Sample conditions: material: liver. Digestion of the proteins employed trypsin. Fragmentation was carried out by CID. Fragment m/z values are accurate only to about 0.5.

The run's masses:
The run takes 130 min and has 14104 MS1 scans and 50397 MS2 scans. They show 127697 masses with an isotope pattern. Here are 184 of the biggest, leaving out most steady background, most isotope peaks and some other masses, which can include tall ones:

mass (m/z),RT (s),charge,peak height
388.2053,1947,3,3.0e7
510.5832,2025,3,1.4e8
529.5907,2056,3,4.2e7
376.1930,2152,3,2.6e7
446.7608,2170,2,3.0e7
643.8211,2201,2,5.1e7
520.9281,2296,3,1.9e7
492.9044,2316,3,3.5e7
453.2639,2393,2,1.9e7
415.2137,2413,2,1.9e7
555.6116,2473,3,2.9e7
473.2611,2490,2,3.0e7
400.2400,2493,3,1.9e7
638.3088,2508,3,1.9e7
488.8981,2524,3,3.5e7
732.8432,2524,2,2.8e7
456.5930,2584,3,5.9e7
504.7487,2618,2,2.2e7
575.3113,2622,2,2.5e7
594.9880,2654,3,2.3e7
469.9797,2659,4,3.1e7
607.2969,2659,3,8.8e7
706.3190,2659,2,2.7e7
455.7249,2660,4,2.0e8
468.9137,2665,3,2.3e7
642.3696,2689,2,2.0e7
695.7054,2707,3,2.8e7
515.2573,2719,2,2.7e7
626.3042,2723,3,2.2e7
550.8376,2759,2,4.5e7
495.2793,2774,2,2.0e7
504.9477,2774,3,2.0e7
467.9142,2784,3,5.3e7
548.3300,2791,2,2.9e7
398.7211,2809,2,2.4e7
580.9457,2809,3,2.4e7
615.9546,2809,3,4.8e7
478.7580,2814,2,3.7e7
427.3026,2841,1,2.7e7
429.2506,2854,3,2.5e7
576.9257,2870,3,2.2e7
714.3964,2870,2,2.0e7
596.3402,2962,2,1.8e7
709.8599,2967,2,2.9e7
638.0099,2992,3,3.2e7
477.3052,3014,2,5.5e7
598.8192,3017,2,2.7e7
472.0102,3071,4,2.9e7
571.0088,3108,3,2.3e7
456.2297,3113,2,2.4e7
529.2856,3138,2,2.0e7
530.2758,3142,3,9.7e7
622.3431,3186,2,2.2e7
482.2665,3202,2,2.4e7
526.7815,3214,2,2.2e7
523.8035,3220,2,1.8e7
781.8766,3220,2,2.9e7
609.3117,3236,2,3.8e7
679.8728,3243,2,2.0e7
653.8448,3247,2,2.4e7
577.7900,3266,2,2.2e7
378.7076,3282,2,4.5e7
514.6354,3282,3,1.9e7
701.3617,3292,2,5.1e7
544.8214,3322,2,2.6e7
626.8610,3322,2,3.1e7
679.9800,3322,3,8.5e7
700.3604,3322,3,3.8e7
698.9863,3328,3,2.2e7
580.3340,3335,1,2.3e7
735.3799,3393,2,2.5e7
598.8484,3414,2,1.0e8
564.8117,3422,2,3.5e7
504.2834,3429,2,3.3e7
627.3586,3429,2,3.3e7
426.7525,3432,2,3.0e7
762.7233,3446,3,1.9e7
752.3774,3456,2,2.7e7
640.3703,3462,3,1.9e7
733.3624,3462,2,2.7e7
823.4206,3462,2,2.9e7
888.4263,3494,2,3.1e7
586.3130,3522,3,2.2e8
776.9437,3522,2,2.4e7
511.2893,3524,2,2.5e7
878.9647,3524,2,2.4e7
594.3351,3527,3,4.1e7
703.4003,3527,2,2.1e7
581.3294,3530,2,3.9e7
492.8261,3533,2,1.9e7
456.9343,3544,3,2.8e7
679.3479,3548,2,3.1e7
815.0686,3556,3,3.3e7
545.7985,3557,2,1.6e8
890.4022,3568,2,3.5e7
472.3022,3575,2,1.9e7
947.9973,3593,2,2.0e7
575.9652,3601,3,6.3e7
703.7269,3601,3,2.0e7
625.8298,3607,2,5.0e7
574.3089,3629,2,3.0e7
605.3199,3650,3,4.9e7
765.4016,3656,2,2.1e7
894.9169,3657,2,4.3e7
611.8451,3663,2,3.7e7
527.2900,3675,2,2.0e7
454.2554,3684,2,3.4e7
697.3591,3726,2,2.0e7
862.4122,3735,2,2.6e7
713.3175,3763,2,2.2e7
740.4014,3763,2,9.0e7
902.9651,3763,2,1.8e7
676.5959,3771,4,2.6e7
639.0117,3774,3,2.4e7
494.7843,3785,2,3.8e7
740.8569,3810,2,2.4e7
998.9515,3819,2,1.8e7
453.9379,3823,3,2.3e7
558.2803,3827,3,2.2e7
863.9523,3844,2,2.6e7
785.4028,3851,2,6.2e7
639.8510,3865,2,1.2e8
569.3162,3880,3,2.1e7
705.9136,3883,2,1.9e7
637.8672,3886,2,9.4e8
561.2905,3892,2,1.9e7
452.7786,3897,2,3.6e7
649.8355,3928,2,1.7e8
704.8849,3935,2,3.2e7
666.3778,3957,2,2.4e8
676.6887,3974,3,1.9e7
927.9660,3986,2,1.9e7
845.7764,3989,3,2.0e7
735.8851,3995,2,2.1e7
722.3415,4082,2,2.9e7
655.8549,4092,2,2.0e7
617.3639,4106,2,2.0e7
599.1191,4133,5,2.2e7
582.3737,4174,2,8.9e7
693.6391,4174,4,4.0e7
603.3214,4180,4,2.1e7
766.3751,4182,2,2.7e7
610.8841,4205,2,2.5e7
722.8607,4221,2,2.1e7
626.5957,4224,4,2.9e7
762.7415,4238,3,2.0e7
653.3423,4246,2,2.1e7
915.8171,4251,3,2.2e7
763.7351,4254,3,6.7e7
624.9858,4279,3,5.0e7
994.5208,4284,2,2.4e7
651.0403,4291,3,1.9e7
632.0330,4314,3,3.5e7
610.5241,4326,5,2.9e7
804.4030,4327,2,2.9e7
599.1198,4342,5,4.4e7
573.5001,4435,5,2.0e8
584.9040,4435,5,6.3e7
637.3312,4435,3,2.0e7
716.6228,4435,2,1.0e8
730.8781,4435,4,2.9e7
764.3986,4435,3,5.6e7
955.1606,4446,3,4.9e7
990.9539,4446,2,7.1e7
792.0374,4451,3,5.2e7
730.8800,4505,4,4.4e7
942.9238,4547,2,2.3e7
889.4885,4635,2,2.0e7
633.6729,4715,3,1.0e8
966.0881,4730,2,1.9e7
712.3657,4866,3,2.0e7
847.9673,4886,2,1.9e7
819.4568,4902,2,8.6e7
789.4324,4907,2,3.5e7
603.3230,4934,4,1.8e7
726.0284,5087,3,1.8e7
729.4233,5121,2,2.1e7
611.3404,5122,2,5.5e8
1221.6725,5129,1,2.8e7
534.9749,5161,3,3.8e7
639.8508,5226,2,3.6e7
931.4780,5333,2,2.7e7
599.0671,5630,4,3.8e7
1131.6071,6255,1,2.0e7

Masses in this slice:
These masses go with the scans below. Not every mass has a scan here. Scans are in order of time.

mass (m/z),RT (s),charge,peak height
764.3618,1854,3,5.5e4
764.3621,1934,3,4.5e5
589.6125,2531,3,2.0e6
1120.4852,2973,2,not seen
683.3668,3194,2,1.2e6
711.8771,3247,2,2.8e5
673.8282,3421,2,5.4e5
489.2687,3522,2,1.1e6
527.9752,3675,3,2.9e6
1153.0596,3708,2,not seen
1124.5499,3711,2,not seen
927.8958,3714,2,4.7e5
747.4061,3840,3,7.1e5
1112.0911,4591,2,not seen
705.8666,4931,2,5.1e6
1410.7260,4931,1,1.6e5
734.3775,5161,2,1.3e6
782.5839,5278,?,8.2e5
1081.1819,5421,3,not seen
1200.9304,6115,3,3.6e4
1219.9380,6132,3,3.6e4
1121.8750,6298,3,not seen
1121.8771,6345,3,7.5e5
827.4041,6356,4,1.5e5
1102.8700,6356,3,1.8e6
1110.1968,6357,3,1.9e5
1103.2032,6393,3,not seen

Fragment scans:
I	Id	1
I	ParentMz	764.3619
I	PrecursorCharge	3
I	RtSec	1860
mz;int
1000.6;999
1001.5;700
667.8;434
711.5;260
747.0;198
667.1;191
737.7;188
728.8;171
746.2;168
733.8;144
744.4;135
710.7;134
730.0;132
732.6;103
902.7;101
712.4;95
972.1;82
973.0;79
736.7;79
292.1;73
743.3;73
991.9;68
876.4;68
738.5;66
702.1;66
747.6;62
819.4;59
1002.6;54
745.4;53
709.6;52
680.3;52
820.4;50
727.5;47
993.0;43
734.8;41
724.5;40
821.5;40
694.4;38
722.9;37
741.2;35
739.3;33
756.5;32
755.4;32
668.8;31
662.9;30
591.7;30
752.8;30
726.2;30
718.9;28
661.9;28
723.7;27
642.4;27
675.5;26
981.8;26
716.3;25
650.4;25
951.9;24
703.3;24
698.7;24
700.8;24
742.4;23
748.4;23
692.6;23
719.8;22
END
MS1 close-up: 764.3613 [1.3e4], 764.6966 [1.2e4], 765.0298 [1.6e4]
Best match: YKPVC(cam)NQVEC(cam)H(cam)PYLNQGK, probability 0.25; YKPVC(cam)NQVE(cam)C(cam)HPYLNQGK, probability 0.10
The site of the modification is ambiguous.
Identified fragments (first sequence): 292.1 [b2+]; 667.8 [y16+++]; 744.4 [b6-H2O+]; 745.4 [b6-H2O+ M+1]; 819.4 [y7+]; 902.7 [y14++]; 951.9 [y15++]; 1000.6 [y16++]

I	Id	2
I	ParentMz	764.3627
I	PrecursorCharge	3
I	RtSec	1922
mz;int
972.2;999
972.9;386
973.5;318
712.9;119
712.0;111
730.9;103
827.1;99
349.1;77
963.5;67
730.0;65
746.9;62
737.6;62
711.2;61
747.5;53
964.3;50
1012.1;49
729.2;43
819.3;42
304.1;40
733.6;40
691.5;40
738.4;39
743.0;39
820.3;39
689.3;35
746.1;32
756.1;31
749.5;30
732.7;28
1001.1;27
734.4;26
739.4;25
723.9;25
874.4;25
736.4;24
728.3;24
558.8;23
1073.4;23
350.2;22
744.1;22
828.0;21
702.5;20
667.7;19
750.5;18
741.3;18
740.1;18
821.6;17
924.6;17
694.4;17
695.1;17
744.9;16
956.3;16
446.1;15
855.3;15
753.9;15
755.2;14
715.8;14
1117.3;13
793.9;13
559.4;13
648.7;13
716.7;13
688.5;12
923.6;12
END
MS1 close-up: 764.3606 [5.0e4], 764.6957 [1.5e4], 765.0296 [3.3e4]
Best match: (cam)-YKPVC(cam)NQVEC(cam)HPYLNQGK, probability 0.65; YK(cam)PVC(cam)NQVEC(cam)HPYLNQGK, probability 0.05
The site of the modification is ambiguous.
Identified fragments (first sequence): 349.1 [b2+]; 350.2 [b2+ M+1]; 558.8 [y9++]; 972.2 [y16++]

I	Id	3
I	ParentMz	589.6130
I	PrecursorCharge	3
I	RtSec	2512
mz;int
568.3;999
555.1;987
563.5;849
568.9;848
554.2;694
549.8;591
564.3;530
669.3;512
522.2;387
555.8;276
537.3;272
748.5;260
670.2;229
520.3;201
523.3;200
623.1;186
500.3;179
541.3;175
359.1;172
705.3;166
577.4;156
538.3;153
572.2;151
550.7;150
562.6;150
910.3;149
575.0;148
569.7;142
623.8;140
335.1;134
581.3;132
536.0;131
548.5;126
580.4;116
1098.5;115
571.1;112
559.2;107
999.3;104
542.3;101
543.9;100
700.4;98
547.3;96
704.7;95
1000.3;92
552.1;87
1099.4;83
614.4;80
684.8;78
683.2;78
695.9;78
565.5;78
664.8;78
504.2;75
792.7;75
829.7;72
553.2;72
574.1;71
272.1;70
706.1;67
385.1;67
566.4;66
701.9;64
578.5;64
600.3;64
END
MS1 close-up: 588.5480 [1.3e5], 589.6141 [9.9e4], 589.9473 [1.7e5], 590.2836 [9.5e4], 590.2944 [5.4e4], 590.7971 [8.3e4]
Best match: (cam)-KPEEVDDEVFYSPR, probability 0.50; KPEE(cam)VDDEVFYSPR, probability 0.05; KPE(cam)EVDDEVFYSPR, probability 0.05
The site of the modification is ambiguous.
Identified fragments (first sequence): 272.1 [y2+]; 335.1 [y5++]; 359.1 [y3+]; 500.3 [b8++]; 504.2 [y4-H2O+]; 522.2 [y4+]; 549.8 [b9++]; 623.8 [b10++]; 669.3 [y5+]; 670.2 [y5+ M+1]; 695.9 [b11-H2O++]; 704.7 [b11++]; 748.5 [b12++]; 999.3 [b8+]; 1098.5 [b9+]; 1099.4 [b9+ M+1]

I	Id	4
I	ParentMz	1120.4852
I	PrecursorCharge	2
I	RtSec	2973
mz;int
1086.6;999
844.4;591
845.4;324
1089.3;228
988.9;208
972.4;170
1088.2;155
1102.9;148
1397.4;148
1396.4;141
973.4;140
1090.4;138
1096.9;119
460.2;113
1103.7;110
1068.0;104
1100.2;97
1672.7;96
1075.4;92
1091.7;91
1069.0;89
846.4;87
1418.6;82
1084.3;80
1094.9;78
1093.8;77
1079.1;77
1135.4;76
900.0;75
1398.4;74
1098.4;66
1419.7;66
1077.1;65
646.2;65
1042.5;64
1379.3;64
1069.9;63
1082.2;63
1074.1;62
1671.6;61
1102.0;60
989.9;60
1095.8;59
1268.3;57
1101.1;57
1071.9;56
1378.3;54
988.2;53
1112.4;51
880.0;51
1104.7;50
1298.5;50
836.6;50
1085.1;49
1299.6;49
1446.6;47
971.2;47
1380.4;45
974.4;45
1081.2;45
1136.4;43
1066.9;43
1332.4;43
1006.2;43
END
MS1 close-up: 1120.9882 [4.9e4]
Best match: TYGC(cam)SPEM(ox)YYQPTSVGEVR, probability 0.99
Identified fragments: 460.2 [y4+]; 646.2 [y6+]; 844.4 [y8+]; 845.4 [y8+ M+1]; 880.0 [y15++]; 972.4 [y9+]; 988.9 [y17++]; 1135.4 [y10+]; 1136.4 [y10+ M+1]; 1268.3 [b10+]; 1298.5 [y11+]; 1299.6 [y11+ M+1]; 1378.3 [b11-H2O+]; 1379.3 [b11-NH3+]; 1380.4 [b11-NH3+ M+1]; 1396.4 [b11+]; 1397.4 [b11+ M+1]; 1671.6 [y14+]

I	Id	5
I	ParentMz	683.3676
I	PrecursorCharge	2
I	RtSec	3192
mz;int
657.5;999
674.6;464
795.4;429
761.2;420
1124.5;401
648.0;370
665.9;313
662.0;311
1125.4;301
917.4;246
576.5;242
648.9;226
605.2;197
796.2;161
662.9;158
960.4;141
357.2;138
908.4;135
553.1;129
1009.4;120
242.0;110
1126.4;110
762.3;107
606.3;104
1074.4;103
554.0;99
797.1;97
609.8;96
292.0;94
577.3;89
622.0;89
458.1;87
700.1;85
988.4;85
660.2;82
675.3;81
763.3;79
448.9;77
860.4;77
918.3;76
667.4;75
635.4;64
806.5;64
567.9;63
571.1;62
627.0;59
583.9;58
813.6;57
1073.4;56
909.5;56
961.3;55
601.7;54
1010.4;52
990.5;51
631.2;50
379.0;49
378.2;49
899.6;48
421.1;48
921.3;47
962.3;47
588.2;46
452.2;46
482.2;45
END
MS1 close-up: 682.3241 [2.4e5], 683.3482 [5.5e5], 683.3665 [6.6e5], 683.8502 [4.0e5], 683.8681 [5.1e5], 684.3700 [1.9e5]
Best match: IQDTIEITGTFK, probability 0.99
Identified fragments: 242.0 [b2+]; 357.2 [b3+]; 378.2 [y3-NH3+]; 452.2 [y4+]; 458.1 [b4+]; 553.1 [y5+ or b5-H2O+]; 571.1 [b5+]; 665.9 [y6+]; 674.6 [p-H2O++]; 700.1 [b6+]; 795.4 [y7+]; 796.2 [b7-NH3+]; 797.1 [b7-NH3+ M+1]; 908.4 [y8+]; 909.5 [y8+ M+1]; 1009.4 [y9+]; 1010.4 [y9+ M+1]; 1124.5 [y10+]; 1125.4 [y10+ M+1]

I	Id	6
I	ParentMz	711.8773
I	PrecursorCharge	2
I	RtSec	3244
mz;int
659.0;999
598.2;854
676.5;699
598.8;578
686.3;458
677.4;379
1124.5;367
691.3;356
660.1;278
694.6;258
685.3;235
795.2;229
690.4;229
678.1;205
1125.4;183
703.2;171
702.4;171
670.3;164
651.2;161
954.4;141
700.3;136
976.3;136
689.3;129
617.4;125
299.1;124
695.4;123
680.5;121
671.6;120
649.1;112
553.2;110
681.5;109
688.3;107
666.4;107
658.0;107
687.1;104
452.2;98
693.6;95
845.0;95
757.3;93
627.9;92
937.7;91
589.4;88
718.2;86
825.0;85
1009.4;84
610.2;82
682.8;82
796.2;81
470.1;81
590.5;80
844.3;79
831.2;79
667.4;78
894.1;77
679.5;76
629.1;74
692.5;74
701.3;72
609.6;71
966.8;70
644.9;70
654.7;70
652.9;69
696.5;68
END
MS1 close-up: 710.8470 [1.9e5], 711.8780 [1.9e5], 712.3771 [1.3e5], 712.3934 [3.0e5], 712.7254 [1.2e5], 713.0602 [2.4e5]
Best match: (cam)-IQDTIEITGTFK, probability 0.35
Identified fragments: 299.1 [b2+]; 452.2 [y4+]; 553.2 [y5+]; 610.2 [b5-H2O+]; 666.4 [y6+]; 757.3 [b6+]; 795.2 [y7+]; 796.2 [y7+ M+1]; 954.4 [b8-NH3+]; 1009.4 [y9+]; 1124.5 [y10+]; 1125.4 [y10+ M+1]

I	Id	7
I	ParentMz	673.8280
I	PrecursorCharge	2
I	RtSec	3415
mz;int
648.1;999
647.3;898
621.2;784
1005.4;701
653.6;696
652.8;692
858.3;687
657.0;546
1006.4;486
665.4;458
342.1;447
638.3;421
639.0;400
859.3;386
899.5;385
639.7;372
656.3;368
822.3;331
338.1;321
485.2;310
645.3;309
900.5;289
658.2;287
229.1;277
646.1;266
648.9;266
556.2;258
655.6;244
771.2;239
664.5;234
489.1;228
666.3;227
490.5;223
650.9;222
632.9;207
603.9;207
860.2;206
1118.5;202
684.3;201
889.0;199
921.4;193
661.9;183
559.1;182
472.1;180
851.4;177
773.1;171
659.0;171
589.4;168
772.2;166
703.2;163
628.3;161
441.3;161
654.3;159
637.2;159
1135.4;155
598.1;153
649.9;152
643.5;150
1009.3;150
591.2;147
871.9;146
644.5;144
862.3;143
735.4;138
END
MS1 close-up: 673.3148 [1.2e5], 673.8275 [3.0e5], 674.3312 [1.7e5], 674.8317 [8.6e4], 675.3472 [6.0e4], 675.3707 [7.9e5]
Best match: (cam)-GNLFSSQAFYR, probability 0.70
Identified fragments: 229.1 [b2+]; 338.1 [y2+]; 342.1 [b3+]; 472.1 [b4-NH3+]; 485.2 [y3+]; 489.1 [b4+]; 556.2 [y4+]; 559.1 [b5-NH3+]; 684.3 [y5+]; 771.2 [y6+]; 858.3 [y7+]; 859.3 [y7+ M+1]; 862.3 [b8+]; 1005.4 [y8+]; 1006.4 [y8+ M+1]; 1009.3 [b9+]; 1118.5 [y9+]

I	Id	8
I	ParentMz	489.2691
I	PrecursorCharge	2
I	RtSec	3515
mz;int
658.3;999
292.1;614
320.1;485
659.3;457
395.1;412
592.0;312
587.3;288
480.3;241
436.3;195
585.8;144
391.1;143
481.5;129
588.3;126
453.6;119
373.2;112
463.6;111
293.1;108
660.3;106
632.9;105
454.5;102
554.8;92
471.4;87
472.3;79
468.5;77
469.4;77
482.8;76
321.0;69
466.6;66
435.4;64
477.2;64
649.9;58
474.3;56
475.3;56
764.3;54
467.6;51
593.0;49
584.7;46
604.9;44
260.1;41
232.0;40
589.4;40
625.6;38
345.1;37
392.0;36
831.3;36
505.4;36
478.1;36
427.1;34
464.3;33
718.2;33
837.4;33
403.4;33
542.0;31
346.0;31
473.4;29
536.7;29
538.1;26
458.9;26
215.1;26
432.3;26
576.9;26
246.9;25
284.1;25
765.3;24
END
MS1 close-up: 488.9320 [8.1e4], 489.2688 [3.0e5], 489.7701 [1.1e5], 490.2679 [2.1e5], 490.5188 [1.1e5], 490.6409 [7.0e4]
Best match: (cam)-DFAVDIIK, probability 0.50; D(cam)FAVDIIK, probability 0.35
The site of the modification is ambiguous.
Identified fragments (first sequence): 260.1 [y2+]; 292.1 [a2+]; 320.1 [b2+]; 373.2 [y3+]; 391.1 [b3+]; 392.0 [b3+ M+1]; 480.3 [p-H2O++]; 587.3 [y5+]; 588.3 [y5+ M+1]; 658.3 [y6+]; 659.3 [y6+ M+1]; 718.2 [b6+]; 831.3 [b7+]

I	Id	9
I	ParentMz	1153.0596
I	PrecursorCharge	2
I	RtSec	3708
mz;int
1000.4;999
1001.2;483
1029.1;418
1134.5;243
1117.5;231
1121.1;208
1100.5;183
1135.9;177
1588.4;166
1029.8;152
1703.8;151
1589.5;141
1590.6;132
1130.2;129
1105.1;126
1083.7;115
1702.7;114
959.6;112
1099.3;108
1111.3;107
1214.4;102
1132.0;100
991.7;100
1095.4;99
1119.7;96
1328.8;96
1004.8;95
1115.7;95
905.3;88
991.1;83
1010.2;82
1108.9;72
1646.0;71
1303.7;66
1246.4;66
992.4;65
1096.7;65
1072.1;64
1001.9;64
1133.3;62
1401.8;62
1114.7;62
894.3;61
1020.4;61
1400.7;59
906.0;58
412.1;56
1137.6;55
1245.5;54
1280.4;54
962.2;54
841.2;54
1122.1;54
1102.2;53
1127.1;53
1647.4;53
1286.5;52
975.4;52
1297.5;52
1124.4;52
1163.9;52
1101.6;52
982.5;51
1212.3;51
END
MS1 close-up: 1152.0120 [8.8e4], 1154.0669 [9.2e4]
Best match: no reliable match

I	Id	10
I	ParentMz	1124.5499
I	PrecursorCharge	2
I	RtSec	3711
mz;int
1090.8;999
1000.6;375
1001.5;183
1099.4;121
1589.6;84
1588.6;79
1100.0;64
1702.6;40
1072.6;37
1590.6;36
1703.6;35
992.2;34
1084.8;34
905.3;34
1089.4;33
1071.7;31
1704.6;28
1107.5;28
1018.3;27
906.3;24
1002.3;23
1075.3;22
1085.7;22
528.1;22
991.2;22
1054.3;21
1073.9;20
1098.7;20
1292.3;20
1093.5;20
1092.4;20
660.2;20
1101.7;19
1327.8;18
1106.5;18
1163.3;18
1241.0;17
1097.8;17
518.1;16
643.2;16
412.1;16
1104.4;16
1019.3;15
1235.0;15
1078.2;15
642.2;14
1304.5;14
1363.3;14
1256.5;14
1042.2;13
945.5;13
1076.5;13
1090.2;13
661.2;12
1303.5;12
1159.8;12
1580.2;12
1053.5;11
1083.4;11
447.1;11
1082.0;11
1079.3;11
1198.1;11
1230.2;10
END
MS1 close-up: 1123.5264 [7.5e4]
Best match: TFPTVNPSTGEVIC(cam)QVAEGNK, probability 0.98
Identified fragments: 528.1 [b5-H2O+]; 905.3 [y8+]; 906.3 [y8+ M+1]; 1000.6 [y19++]; 1018.3 [y9+]; 1019.3 [y9+ M+1]; 1099.4 [y10-H2O+]; 1588.6 [y15+]; 1589.6 [y15+ M+1]; 1702.6 [y16+]; 1703.6 [y16+ M+1]

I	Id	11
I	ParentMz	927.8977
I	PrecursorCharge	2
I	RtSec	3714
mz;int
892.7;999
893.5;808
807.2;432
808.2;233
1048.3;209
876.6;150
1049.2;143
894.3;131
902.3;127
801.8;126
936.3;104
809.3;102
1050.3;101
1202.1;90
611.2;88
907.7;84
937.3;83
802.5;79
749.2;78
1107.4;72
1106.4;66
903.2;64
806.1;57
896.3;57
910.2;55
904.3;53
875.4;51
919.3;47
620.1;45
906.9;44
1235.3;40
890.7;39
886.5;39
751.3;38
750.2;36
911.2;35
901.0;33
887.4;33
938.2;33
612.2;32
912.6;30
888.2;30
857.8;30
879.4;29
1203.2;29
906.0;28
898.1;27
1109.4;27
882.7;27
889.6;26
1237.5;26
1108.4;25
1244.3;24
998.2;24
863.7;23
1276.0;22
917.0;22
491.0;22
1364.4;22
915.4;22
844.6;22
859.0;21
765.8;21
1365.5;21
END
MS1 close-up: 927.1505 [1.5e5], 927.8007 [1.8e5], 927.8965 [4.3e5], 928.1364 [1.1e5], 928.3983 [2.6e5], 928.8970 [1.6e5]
Best match: (cam)-C(cam)C(cam)LEEGLEPVC(cam)FER, probability 0.75
Identified fragments: 491.0 [b3+]; 611.2 [y4+]; 612.2 [y4+ M+1]; 620.1 [b4+]; 749.2 [b5+]; 750.2 [b5+ M+1]; 806.1 [b6+]; 807.2 [y6+]; 808.2 [y6+ M+1]; 936.3 [y7+]; 1048.3 [b8+]; 1049.2 [b8+ M+1]; 1106.4 [y9+]; 1244.3 [b10+]; 1364.4 [y11+]; 1365.5 [y11+ M+1]

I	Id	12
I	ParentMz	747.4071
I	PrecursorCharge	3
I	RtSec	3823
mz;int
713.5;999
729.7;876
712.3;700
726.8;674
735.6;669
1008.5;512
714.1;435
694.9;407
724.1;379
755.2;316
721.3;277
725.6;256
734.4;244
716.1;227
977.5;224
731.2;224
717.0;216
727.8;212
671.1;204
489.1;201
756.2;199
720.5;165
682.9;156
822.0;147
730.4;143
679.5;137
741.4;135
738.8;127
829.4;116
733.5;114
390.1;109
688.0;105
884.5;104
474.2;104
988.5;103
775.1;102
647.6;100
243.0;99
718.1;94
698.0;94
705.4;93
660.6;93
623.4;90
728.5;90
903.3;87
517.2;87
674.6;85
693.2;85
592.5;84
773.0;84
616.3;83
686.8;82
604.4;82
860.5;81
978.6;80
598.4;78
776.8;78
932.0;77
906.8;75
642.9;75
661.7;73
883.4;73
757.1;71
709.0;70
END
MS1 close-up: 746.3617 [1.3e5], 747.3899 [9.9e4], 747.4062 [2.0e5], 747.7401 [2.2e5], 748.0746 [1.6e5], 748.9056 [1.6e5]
Best match: QLNELPDHSPLLQPGLAELR, probability 0.90
Identified fragments: 474.2 [b8++]; 598.4 [b5+]; 647.6 [y12++]; 679.5 [b12++]; 716.1 [y13++]; 755.2 [y7+]; 756.2 [y7+ M+1]; 822.0 [y15++]; 883.4 [y8+]; 977.5 [b18++]

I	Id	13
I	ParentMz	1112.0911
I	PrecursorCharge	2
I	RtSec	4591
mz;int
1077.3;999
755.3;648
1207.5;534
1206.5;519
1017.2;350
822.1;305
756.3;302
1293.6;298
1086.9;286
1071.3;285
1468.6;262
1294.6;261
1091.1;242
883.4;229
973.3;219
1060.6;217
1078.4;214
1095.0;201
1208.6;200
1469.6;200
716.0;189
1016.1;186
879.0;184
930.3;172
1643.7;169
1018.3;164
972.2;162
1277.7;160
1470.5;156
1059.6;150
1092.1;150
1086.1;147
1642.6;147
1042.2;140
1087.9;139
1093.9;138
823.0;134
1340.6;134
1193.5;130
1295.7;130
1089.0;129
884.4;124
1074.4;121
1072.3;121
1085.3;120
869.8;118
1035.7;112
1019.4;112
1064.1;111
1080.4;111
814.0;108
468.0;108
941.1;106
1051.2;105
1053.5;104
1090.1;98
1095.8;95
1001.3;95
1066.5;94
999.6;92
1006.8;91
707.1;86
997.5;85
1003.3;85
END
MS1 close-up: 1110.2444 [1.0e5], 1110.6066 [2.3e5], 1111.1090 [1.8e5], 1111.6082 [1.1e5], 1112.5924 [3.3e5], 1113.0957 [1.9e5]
Compared with scan 12, the neutral mass is about 17.03 Da lighter. Recurring here: that scan's y7+, y8+, y13++ and y15++.
Best match: (pyro)-QLNELPDHSPLLQPGLAELR, probability 0.90
Identified fragments: 468.0 [b4+]; 716.0 [y13++]; 755.3 [y7+]; 756.3 [y7+ M+1]; 822.1 [y15++]; 883.4 [y8+]; 884.4 [y8+ M+1]; 930.3 [b8+]; 1017.2 [b9+]; 1018.3 [b9+ M+1]; 1206.5 [y11+]; 1293.6 [y12+]; 1294.6 [y12+ M+1]; 1340.6 [b12+]; 1468.6 [b13+]; 1469.6 [b13+ M+1]; 1642.6 [y15+]; 1643.7 [y15+ M+1]

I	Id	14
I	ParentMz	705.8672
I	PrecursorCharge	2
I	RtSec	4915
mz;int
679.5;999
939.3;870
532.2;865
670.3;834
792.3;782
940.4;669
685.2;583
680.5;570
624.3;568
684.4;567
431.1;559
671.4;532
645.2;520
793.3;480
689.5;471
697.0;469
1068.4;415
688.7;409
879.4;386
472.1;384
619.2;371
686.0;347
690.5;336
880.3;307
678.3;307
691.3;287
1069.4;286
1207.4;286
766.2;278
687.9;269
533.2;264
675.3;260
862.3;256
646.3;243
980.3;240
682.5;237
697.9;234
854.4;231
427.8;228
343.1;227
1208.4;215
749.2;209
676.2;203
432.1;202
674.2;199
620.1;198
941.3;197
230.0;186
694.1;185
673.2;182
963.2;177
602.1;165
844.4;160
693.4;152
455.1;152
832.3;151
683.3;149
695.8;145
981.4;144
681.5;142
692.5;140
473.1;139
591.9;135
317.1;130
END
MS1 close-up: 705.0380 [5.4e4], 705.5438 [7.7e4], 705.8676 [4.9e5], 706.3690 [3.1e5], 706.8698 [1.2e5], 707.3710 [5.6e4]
Best match: DNLEFFLTNLGK, probability 0.99
Identified fragments: 230.0 [b2+]; 317.1 [y3+]; 343.1 [b3+]; 431.1 [y4+]; 432.1 [y4+ M+1]; 455.1 [b4-NH3+]; 472.1 [b4+]; 473.1 [b4+ M+1]; 532.2 [y5+]; 533.2 [y5+ M+1]; 602.1 [b5-NH3+]; 619.2 [b5+]; 620.1 [b5+ M+1]; 645.2 [y6+]; 646.3 [y6+ M+1]; 697.0 [p-H2O++]; 749.2 [b6-NH3+]; 766.2 [b6+]; 792.3 [y7+]; 793.3 [y7+ M+1]; 862.3 [b7-NH3+]; 879.4 [b7+]; 939.3 [y8+]; 940.4 [y8+ M+1]; 963.2 [b8-NH3+]; 980.3 [b8+]; 981.4 [b8+ M+1]; 1068.4 [y9+]; 1069.4 [y9+ M+1]; 1207.4 [b10+]; 1208.4 [b10+ M+1]

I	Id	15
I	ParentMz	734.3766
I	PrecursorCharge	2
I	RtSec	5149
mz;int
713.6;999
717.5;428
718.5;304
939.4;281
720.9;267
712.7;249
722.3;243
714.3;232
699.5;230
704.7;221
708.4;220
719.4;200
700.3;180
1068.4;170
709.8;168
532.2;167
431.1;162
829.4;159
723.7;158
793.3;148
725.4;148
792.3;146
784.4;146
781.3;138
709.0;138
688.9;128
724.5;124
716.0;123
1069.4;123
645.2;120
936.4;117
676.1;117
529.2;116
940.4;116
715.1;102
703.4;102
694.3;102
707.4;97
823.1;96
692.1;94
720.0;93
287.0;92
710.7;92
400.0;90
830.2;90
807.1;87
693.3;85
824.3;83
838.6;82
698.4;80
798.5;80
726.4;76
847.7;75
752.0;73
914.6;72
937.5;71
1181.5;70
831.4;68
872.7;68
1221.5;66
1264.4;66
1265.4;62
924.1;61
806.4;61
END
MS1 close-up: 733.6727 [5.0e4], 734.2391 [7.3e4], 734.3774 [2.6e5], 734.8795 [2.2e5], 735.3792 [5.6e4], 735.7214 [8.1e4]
Compared with scan 14, this peptide measures about 57.02 Da heavier. The peaks in common include that scan's y4+, y5+, y6+, y7+, y8+ and y9+. Moved by the same mass: scan 14's b2+ to 287.0, b3+ to 400.0, b4+ to 529.2, b5+ to 676.1, b6+ to 823.1.
Best match: (cam)-DNLEFFLTNLGK, probability 0.65; D(cam)NLEFFLTNLGK, probability 0.05
The site of the modification is ambiguous.
Identified fragments (first sequence): 287.0 [b2+]; 400.0 [b3+]; 431.1 [y4+]; 529.2 [b4+]; 532.2 [y5+]; 645.2 [y6+]; 676.1 [b5+]; 725.4 [p-H2O++]; 792.3 [y7+]; 823.1 [b6+]; 936.4 [b7+]; 937.5 [b7+ M+1]; 939.4 [y8+]; 940.4 [y8+ M+1]; 1068.4 [y9+]; 1069.4 [y9+ M+1]; 1181.5 [y10+]; 1264.4 [b10+]; 1265.4 [b10+ M+1]

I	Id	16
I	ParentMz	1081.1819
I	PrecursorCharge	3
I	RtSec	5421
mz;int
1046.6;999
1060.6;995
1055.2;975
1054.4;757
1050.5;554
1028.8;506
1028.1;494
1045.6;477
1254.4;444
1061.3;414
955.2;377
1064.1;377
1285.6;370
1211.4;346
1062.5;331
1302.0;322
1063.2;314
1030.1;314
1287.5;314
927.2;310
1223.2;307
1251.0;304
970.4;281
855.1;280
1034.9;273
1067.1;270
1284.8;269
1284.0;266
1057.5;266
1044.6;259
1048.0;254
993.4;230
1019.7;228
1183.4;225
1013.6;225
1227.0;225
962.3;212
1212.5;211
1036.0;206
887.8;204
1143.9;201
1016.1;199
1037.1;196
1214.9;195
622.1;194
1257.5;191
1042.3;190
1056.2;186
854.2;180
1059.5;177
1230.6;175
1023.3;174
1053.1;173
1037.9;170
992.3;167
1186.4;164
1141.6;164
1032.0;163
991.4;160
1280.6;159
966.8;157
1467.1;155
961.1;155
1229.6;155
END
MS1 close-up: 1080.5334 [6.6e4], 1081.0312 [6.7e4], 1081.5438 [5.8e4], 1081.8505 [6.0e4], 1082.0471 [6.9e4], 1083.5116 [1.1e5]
Best match: VIITEIDPINALQAAM(ox)EGYEVTTMDEAC(cam)K, probability 0.90
Identified fragments: 622.1 [y5+]; 854.2 [y7+]; 955.2 [y8+]; 1030.1 [b19++]; 1032.0 [y18++]; 1054.4 [y9+]; 1183.4 [y10+]; 1229.6 [y22++]; 1287.5 [y23++]

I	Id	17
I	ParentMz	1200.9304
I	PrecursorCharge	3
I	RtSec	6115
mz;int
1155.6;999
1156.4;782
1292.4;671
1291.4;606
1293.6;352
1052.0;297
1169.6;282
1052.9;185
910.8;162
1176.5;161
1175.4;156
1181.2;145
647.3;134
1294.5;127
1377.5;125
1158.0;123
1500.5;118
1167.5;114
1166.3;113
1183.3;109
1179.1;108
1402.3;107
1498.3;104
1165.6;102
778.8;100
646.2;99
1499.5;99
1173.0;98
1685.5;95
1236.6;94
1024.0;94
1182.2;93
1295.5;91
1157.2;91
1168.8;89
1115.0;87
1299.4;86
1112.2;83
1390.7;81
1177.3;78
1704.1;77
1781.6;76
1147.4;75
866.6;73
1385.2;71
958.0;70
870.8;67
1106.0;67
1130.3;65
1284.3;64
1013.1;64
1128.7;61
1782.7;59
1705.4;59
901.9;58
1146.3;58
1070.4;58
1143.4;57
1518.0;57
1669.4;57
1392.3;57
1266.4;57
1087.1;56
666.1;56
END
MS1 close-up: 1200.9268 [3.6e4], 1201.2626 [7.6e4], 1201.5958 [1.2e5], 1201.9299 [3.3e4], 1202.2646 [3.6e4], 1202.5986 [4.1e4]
Best match: LGGDNTQLEAAEWLGLLGDEQVPQAESIVDAFSK, probability 0.90
Identified fragments: 646.2 [y12++]; 866.6 [y8+]; 910.8 [y17++]; 958.0 [y18-H2O++]; 1024.0 [y19++]; 1052.0 [y20++]; 1070.4 [b11+]; 1106.0 [b21++]; 1155.6 [b22++]; 1266.4 [y23++]; 1291.4 [y12+]; 1390.7 [y13+]; 1518.0 [b29++]

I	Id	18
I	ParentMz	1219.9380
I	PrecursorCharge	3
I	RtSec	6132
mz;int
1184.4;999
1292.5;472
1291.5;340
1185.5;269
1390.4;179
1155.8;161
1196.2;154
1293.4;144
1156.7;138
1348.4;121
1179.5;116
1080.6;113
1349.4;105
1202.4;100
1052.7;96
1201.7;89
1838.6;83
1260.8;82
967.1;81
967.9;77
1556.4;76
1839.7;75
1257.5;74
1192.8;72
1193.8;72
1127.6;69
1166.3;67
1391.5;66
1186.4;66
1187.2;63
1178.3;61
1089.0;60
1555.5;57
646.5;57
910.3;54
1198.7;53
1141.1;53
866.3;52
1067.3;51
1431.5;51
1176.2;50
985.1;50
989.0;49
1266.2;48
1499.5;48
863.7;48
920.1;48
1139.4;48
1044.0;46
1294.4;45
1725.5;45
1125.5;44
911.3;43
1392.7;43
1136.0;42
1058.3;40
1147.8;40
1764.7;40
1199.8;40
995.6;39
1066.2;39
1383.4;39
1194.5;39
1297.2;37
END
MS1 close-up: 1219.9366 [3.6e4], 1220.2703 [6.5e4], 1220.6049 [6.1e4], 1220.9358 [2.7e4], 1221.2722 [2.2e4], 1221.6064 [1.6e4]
Best match: (cam)-LGGDNTQLEAAEWLGLLGDEQVPQAESIVDAFSK, probability 0.25
Identified fragments: 866.3 [y8+]; 910.3 [y17++]; 967.1 [y18++]; 985.1 [b9+]; 1125.5 [b21-H2O++]; 1184.4 [b22++]; 1194.5 [y11+]; 1201.7 [y22++]; 1266.2 [y23++]; 1291.5 [y12+]; 1292.5 [y24-H2O++]; 1390.4 [y13+]; 1391.5 [y13+ M+1]; 1555.5 [b14+]; 1725.5 [b16+]; 1838.6 [b17+]; 1839.7 [b17+ M+1]

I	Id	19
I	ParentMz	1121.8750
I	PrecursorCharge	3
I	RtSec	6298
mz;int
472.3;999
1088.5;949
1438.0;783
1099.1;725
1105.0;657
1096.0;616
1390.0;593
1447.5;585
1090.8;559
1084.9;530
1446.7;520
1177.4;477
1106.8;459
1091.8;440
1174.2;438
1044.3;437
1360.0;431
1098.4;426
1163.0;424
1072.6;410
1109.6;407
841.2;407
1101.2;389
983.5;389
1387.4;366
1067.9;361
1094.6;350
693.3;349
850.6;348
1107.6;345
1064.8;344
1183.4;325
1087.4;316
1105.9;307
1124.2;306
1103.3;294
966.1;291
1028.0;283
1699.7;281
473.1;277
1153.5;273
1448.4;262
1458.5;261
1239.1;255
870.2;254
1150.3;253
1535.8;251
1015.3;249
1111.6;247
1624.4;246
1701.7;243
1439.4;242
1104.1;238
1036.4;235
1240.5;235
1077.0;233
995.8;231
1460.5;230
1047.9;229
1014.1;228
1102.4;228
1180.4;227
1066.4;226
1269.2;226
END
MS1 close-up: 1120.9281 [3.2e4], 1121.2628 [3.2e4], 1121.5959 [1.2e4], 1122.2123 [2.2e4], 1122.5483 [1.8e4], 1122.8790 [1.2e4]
Best match: AFAGDIANQLATDAVQIFGGYGFNTE(cam)YPVEK, probability 0.30
Identified fragments: 472.3 [y4+]; 473.1 [y4+ M+1]; 850.6 [b17++]; 1036.4 [y8+]; 1072.6 [b11+]; 1096.0 [y19++]; 1183.4 [y9+]; 1239.1 [y22++]; 1240.5 [y10+]; 1360.0 [y24++]; 1438.0 [b27-H2O++]; 1446.7 [b27++]; 1458.5 [b15+]; 1460.5 [y12+]; 1535.8 [b29-H2O++]; 1699.7 [b17+]

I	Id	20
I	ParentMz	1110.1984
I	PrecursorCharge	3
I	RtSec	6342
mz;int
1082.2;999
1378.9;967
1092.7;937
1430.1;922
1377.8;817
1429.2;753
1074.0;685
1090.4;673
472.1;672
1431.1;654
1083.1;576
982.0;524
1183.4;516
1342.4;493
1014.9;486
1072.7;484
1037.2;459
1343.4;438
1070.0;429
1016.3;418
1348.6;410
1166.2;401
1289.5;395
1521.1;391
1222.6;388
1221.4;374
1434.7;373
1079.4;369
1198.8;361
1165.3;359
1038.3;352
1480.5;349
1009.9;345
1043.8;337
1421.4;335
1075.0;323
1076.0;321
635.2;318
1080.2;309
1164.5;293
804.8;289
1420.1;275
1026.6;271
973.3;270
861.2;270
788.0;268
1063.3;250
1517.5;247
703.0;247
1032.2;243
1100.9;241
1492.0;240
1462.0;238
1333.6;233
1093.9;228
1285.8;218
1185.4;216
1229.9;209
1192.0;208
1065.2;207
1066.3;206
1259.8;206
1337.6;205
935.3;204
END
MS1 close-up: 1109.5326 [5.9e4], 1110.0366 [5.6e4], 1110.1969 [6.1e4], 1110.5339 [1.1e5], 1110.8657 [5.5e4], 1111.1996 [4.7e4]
Best match: AFAGDIANQLATDAVQIFGGYGFNTEYPVEK plus a sodium ion in place of a proton (+21.982 Da), site not determined, probability 0.40
Identified fragments: 472.1 [y4+]; 635.2 [y5+]; 804.8 [b16++]; 861.2 [b17++ or y15++]; 935.3 [b18++]; 973.3 [a10+]; 1009.9 [y18++]; 1074.0 [b21++]; 1164.5 [y21++]; 1183.4 [y10+]; 1221.4 [y22++]; 1333.6 [y24-NH3++ or y24-H2O++]; 1342.4 [y24++]; 1377.8 [y25++]; 1420.1 [b27-H2O++]; 1429.2 [b27++]; 1480.5 [b15+]; 1492.0 [y27++]

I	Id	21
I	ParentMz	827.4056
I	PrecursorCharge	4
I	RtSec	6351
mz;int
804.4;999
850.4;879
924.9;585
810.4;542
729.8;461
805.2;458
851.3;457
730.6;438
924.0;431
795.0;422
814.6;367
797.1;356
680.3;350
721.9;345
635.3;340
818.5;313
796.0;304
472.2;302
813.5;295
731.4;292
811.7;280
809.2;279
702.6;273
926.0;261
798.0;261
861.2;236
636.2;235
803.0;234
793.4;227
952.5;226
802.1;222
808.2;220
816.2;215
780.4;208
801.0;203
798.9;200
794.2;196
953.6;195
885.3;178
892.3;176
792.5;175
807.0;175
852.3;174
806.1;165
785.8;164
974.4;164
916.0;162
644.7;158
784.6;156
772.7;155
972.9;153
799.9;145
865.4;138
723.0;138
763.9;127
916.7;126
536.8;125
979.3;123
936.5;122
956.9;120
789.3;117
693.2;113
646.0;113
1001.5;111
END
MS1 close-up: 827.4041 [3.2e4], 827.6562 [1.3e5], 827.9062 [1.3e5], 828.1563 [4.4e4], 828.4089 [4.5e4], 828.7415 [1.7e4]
Best match: AFAGDIANQLATDAVQIFGGYGFNTEYPVEK, probability 0.90
Identified fragments: 472.2 [y4+]; 635.3 [y5+]; 729.8 [b15++]; 850.4 [b17++]; 861.2 [y15++]; 865.4 [y7+]; 924.0 [b18++]; 924.9 [y16++]; 952.5 [b19++]; 974.4 [y17++]; 979.3 [y8+]; 1001.5 [b10+]

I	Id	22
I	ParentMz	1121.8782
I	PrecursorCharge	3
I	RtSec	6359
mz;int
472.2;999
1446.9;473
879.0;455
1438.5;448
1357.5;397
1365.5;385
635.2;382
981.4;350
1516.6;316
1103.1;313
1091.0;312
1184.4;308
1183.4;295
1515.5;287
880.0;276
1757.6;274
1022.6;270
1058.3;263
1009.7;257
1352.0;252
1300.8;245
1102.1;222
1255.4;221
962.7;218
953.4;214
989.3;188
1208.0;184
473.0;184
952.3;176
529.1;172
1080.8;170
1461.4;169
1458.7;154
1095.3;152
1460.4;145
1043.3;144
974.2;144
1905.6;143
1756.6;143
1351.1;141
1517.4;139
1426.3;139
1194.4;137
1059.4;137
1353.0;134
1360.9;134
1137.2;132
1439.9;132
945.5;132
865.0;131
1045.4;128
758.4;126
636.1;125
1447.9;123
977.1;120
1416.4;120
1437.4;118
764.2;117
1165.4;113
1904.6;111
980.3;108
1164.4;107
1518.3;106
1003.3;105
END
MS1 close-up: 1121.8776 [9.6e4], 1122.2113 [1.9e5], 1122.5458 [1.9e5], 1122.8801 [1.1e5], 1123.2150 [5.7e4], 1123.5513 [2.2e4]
Best match: unidentified

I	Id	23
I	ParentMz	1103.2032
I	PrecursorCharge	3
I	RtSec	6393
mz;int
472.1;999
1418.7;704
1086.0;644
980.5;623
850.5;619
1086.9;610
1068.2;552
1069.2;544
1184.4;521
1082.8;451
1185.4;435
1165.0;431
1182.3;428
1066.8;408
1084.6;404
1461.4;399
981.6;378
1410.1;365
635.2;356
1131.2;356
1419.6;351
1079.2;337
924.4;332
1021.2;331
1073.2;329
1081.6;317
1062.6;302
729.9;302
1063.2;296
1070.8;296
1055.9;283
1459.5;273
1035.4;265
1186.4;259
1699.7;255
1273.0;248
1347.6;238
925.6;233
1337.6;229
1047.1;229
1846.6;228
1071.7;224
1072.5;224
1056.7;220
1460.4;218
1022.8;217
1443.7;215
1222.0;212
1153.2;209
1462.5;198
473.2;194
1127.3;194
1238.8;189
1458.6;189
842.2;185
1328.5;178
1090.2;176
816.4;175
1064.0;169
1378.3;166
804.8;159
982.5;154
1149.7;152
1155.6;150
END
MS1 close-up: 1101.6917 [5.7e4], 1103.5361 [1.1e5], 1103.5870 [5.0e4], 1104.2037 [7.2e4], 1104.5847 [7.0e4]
Relative to scan 21, the neutral mass is about 0.99 Da heavier. The peaks in common include that scan's b15++, b17++, b18++, y4+ and y5+.
Best match: AFAGDIANQLATDAVQIFGGYGFN(deam)TEYPVEK, probability 0.85
Identified fragments: 472.1 [y4+]; 473.2 [y4+ M+1]; 635.2 [y5+]; 729.9 [b15++]; 804.8 [y14++]; 850.5 [b17++]; 924.4 [b18++]; 980.5 [y8+]; 981.6 [y8+ M+1]; 1062.6 [b21++]; 1068.2 [y19++]; 1127.3 [y9+]; 1155.6 [b23-H2O++]; 1165.0 [b23++]; 1184.4 [y10+]; 1185.4 [y10+ M+1]; 1222.0 [b24++]; 1273.0 [b25++]; 1328.5 [b26-H2O++ or b26-NH3++]; 1337.6 [b26++]; 1347.6 [y11+]; 1418.7 [b27++]; 1458.6 [b15+]; 1461.4 [y13+]; 1462.5 [y13+ M+1]; 1699.7 [b17+]

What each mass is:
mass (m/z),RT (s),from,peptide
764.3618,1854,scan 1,YKPVC(cam)NQVEC(cam)H(cam)PYLNQGK (only a guess)
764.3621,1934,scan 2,(cam)-YKPVC(cam)NQVEC(cam)HPYLNQGK (uncertain)
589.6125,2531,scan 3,(cam)-KPEEVDDEVFYSPR (uncertain)
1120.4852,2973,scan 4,TYGC(cam)SPEM(ox)YYQPTSVGEVR
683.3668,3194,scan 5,IQDTIEITGTFK
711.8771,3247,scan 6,(cam)-IQDTIEITGTFK (only a guess)
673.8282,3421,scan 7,(cam)-GNLFSSQAFYR (uncertain)
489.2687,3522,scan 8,(cam)-DFAVDIIK (site uncertain)
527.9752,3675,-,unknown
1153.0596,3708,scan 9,unknown
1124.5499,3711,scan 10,TFPTVNPSTGEVIC(cam)QVAEGNK
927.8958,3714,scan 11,(cam)-C(cam)C(cam)LEEGLEPVC(cam)FER (uncertain)
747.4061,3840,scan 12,QLNELPDHSPLLQPGLAELR
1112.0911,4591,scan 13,(pyro)-QLNELPDHSPLLQPGLAELR
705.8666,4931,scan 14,DNLEFFLTNLGK
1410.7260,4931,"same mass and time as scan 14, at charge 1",DNLEFFLTNLGK
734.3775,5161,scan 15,(cam)-DNLEFFLTNLGK (uncertain)
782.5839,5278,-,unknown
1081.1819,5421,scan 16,VIITEIDPINALQAAM(ox)EGYEVTTMDEAC(cam)K
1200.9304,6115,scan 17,LGGDNTQLEAAEWLGLLGDEQVPQAESIVDAFSK
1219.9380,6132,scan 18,(cam)-LGGDNTQLEAAEWLGLLGDEQVPQAESIVDAFSK (only a guess)
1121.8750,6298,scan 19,AFAGDIANQLATDAVQIFGGYGFNTE(cam)YPVEK (only a guess)
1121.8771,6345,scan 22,unknown
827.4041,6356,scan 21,AFAGDIANQLATDAVQIFGGYGFNTEYPVEK
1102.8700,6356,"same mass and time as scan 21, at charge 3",AFAGDIANQLATDAVQIFGGYGFNTEYPVEK
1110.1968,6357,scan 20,"AFAGDIANQLATDAVQIFGGYGFNTEYPVEK, carrying a sodium ion in place of a proton (+21.982 Da) at an undetermined site (only a guess)"
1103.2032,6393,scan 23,AFAGDIANQLATDAVQIFGGYGFN(deam)TEYPVEK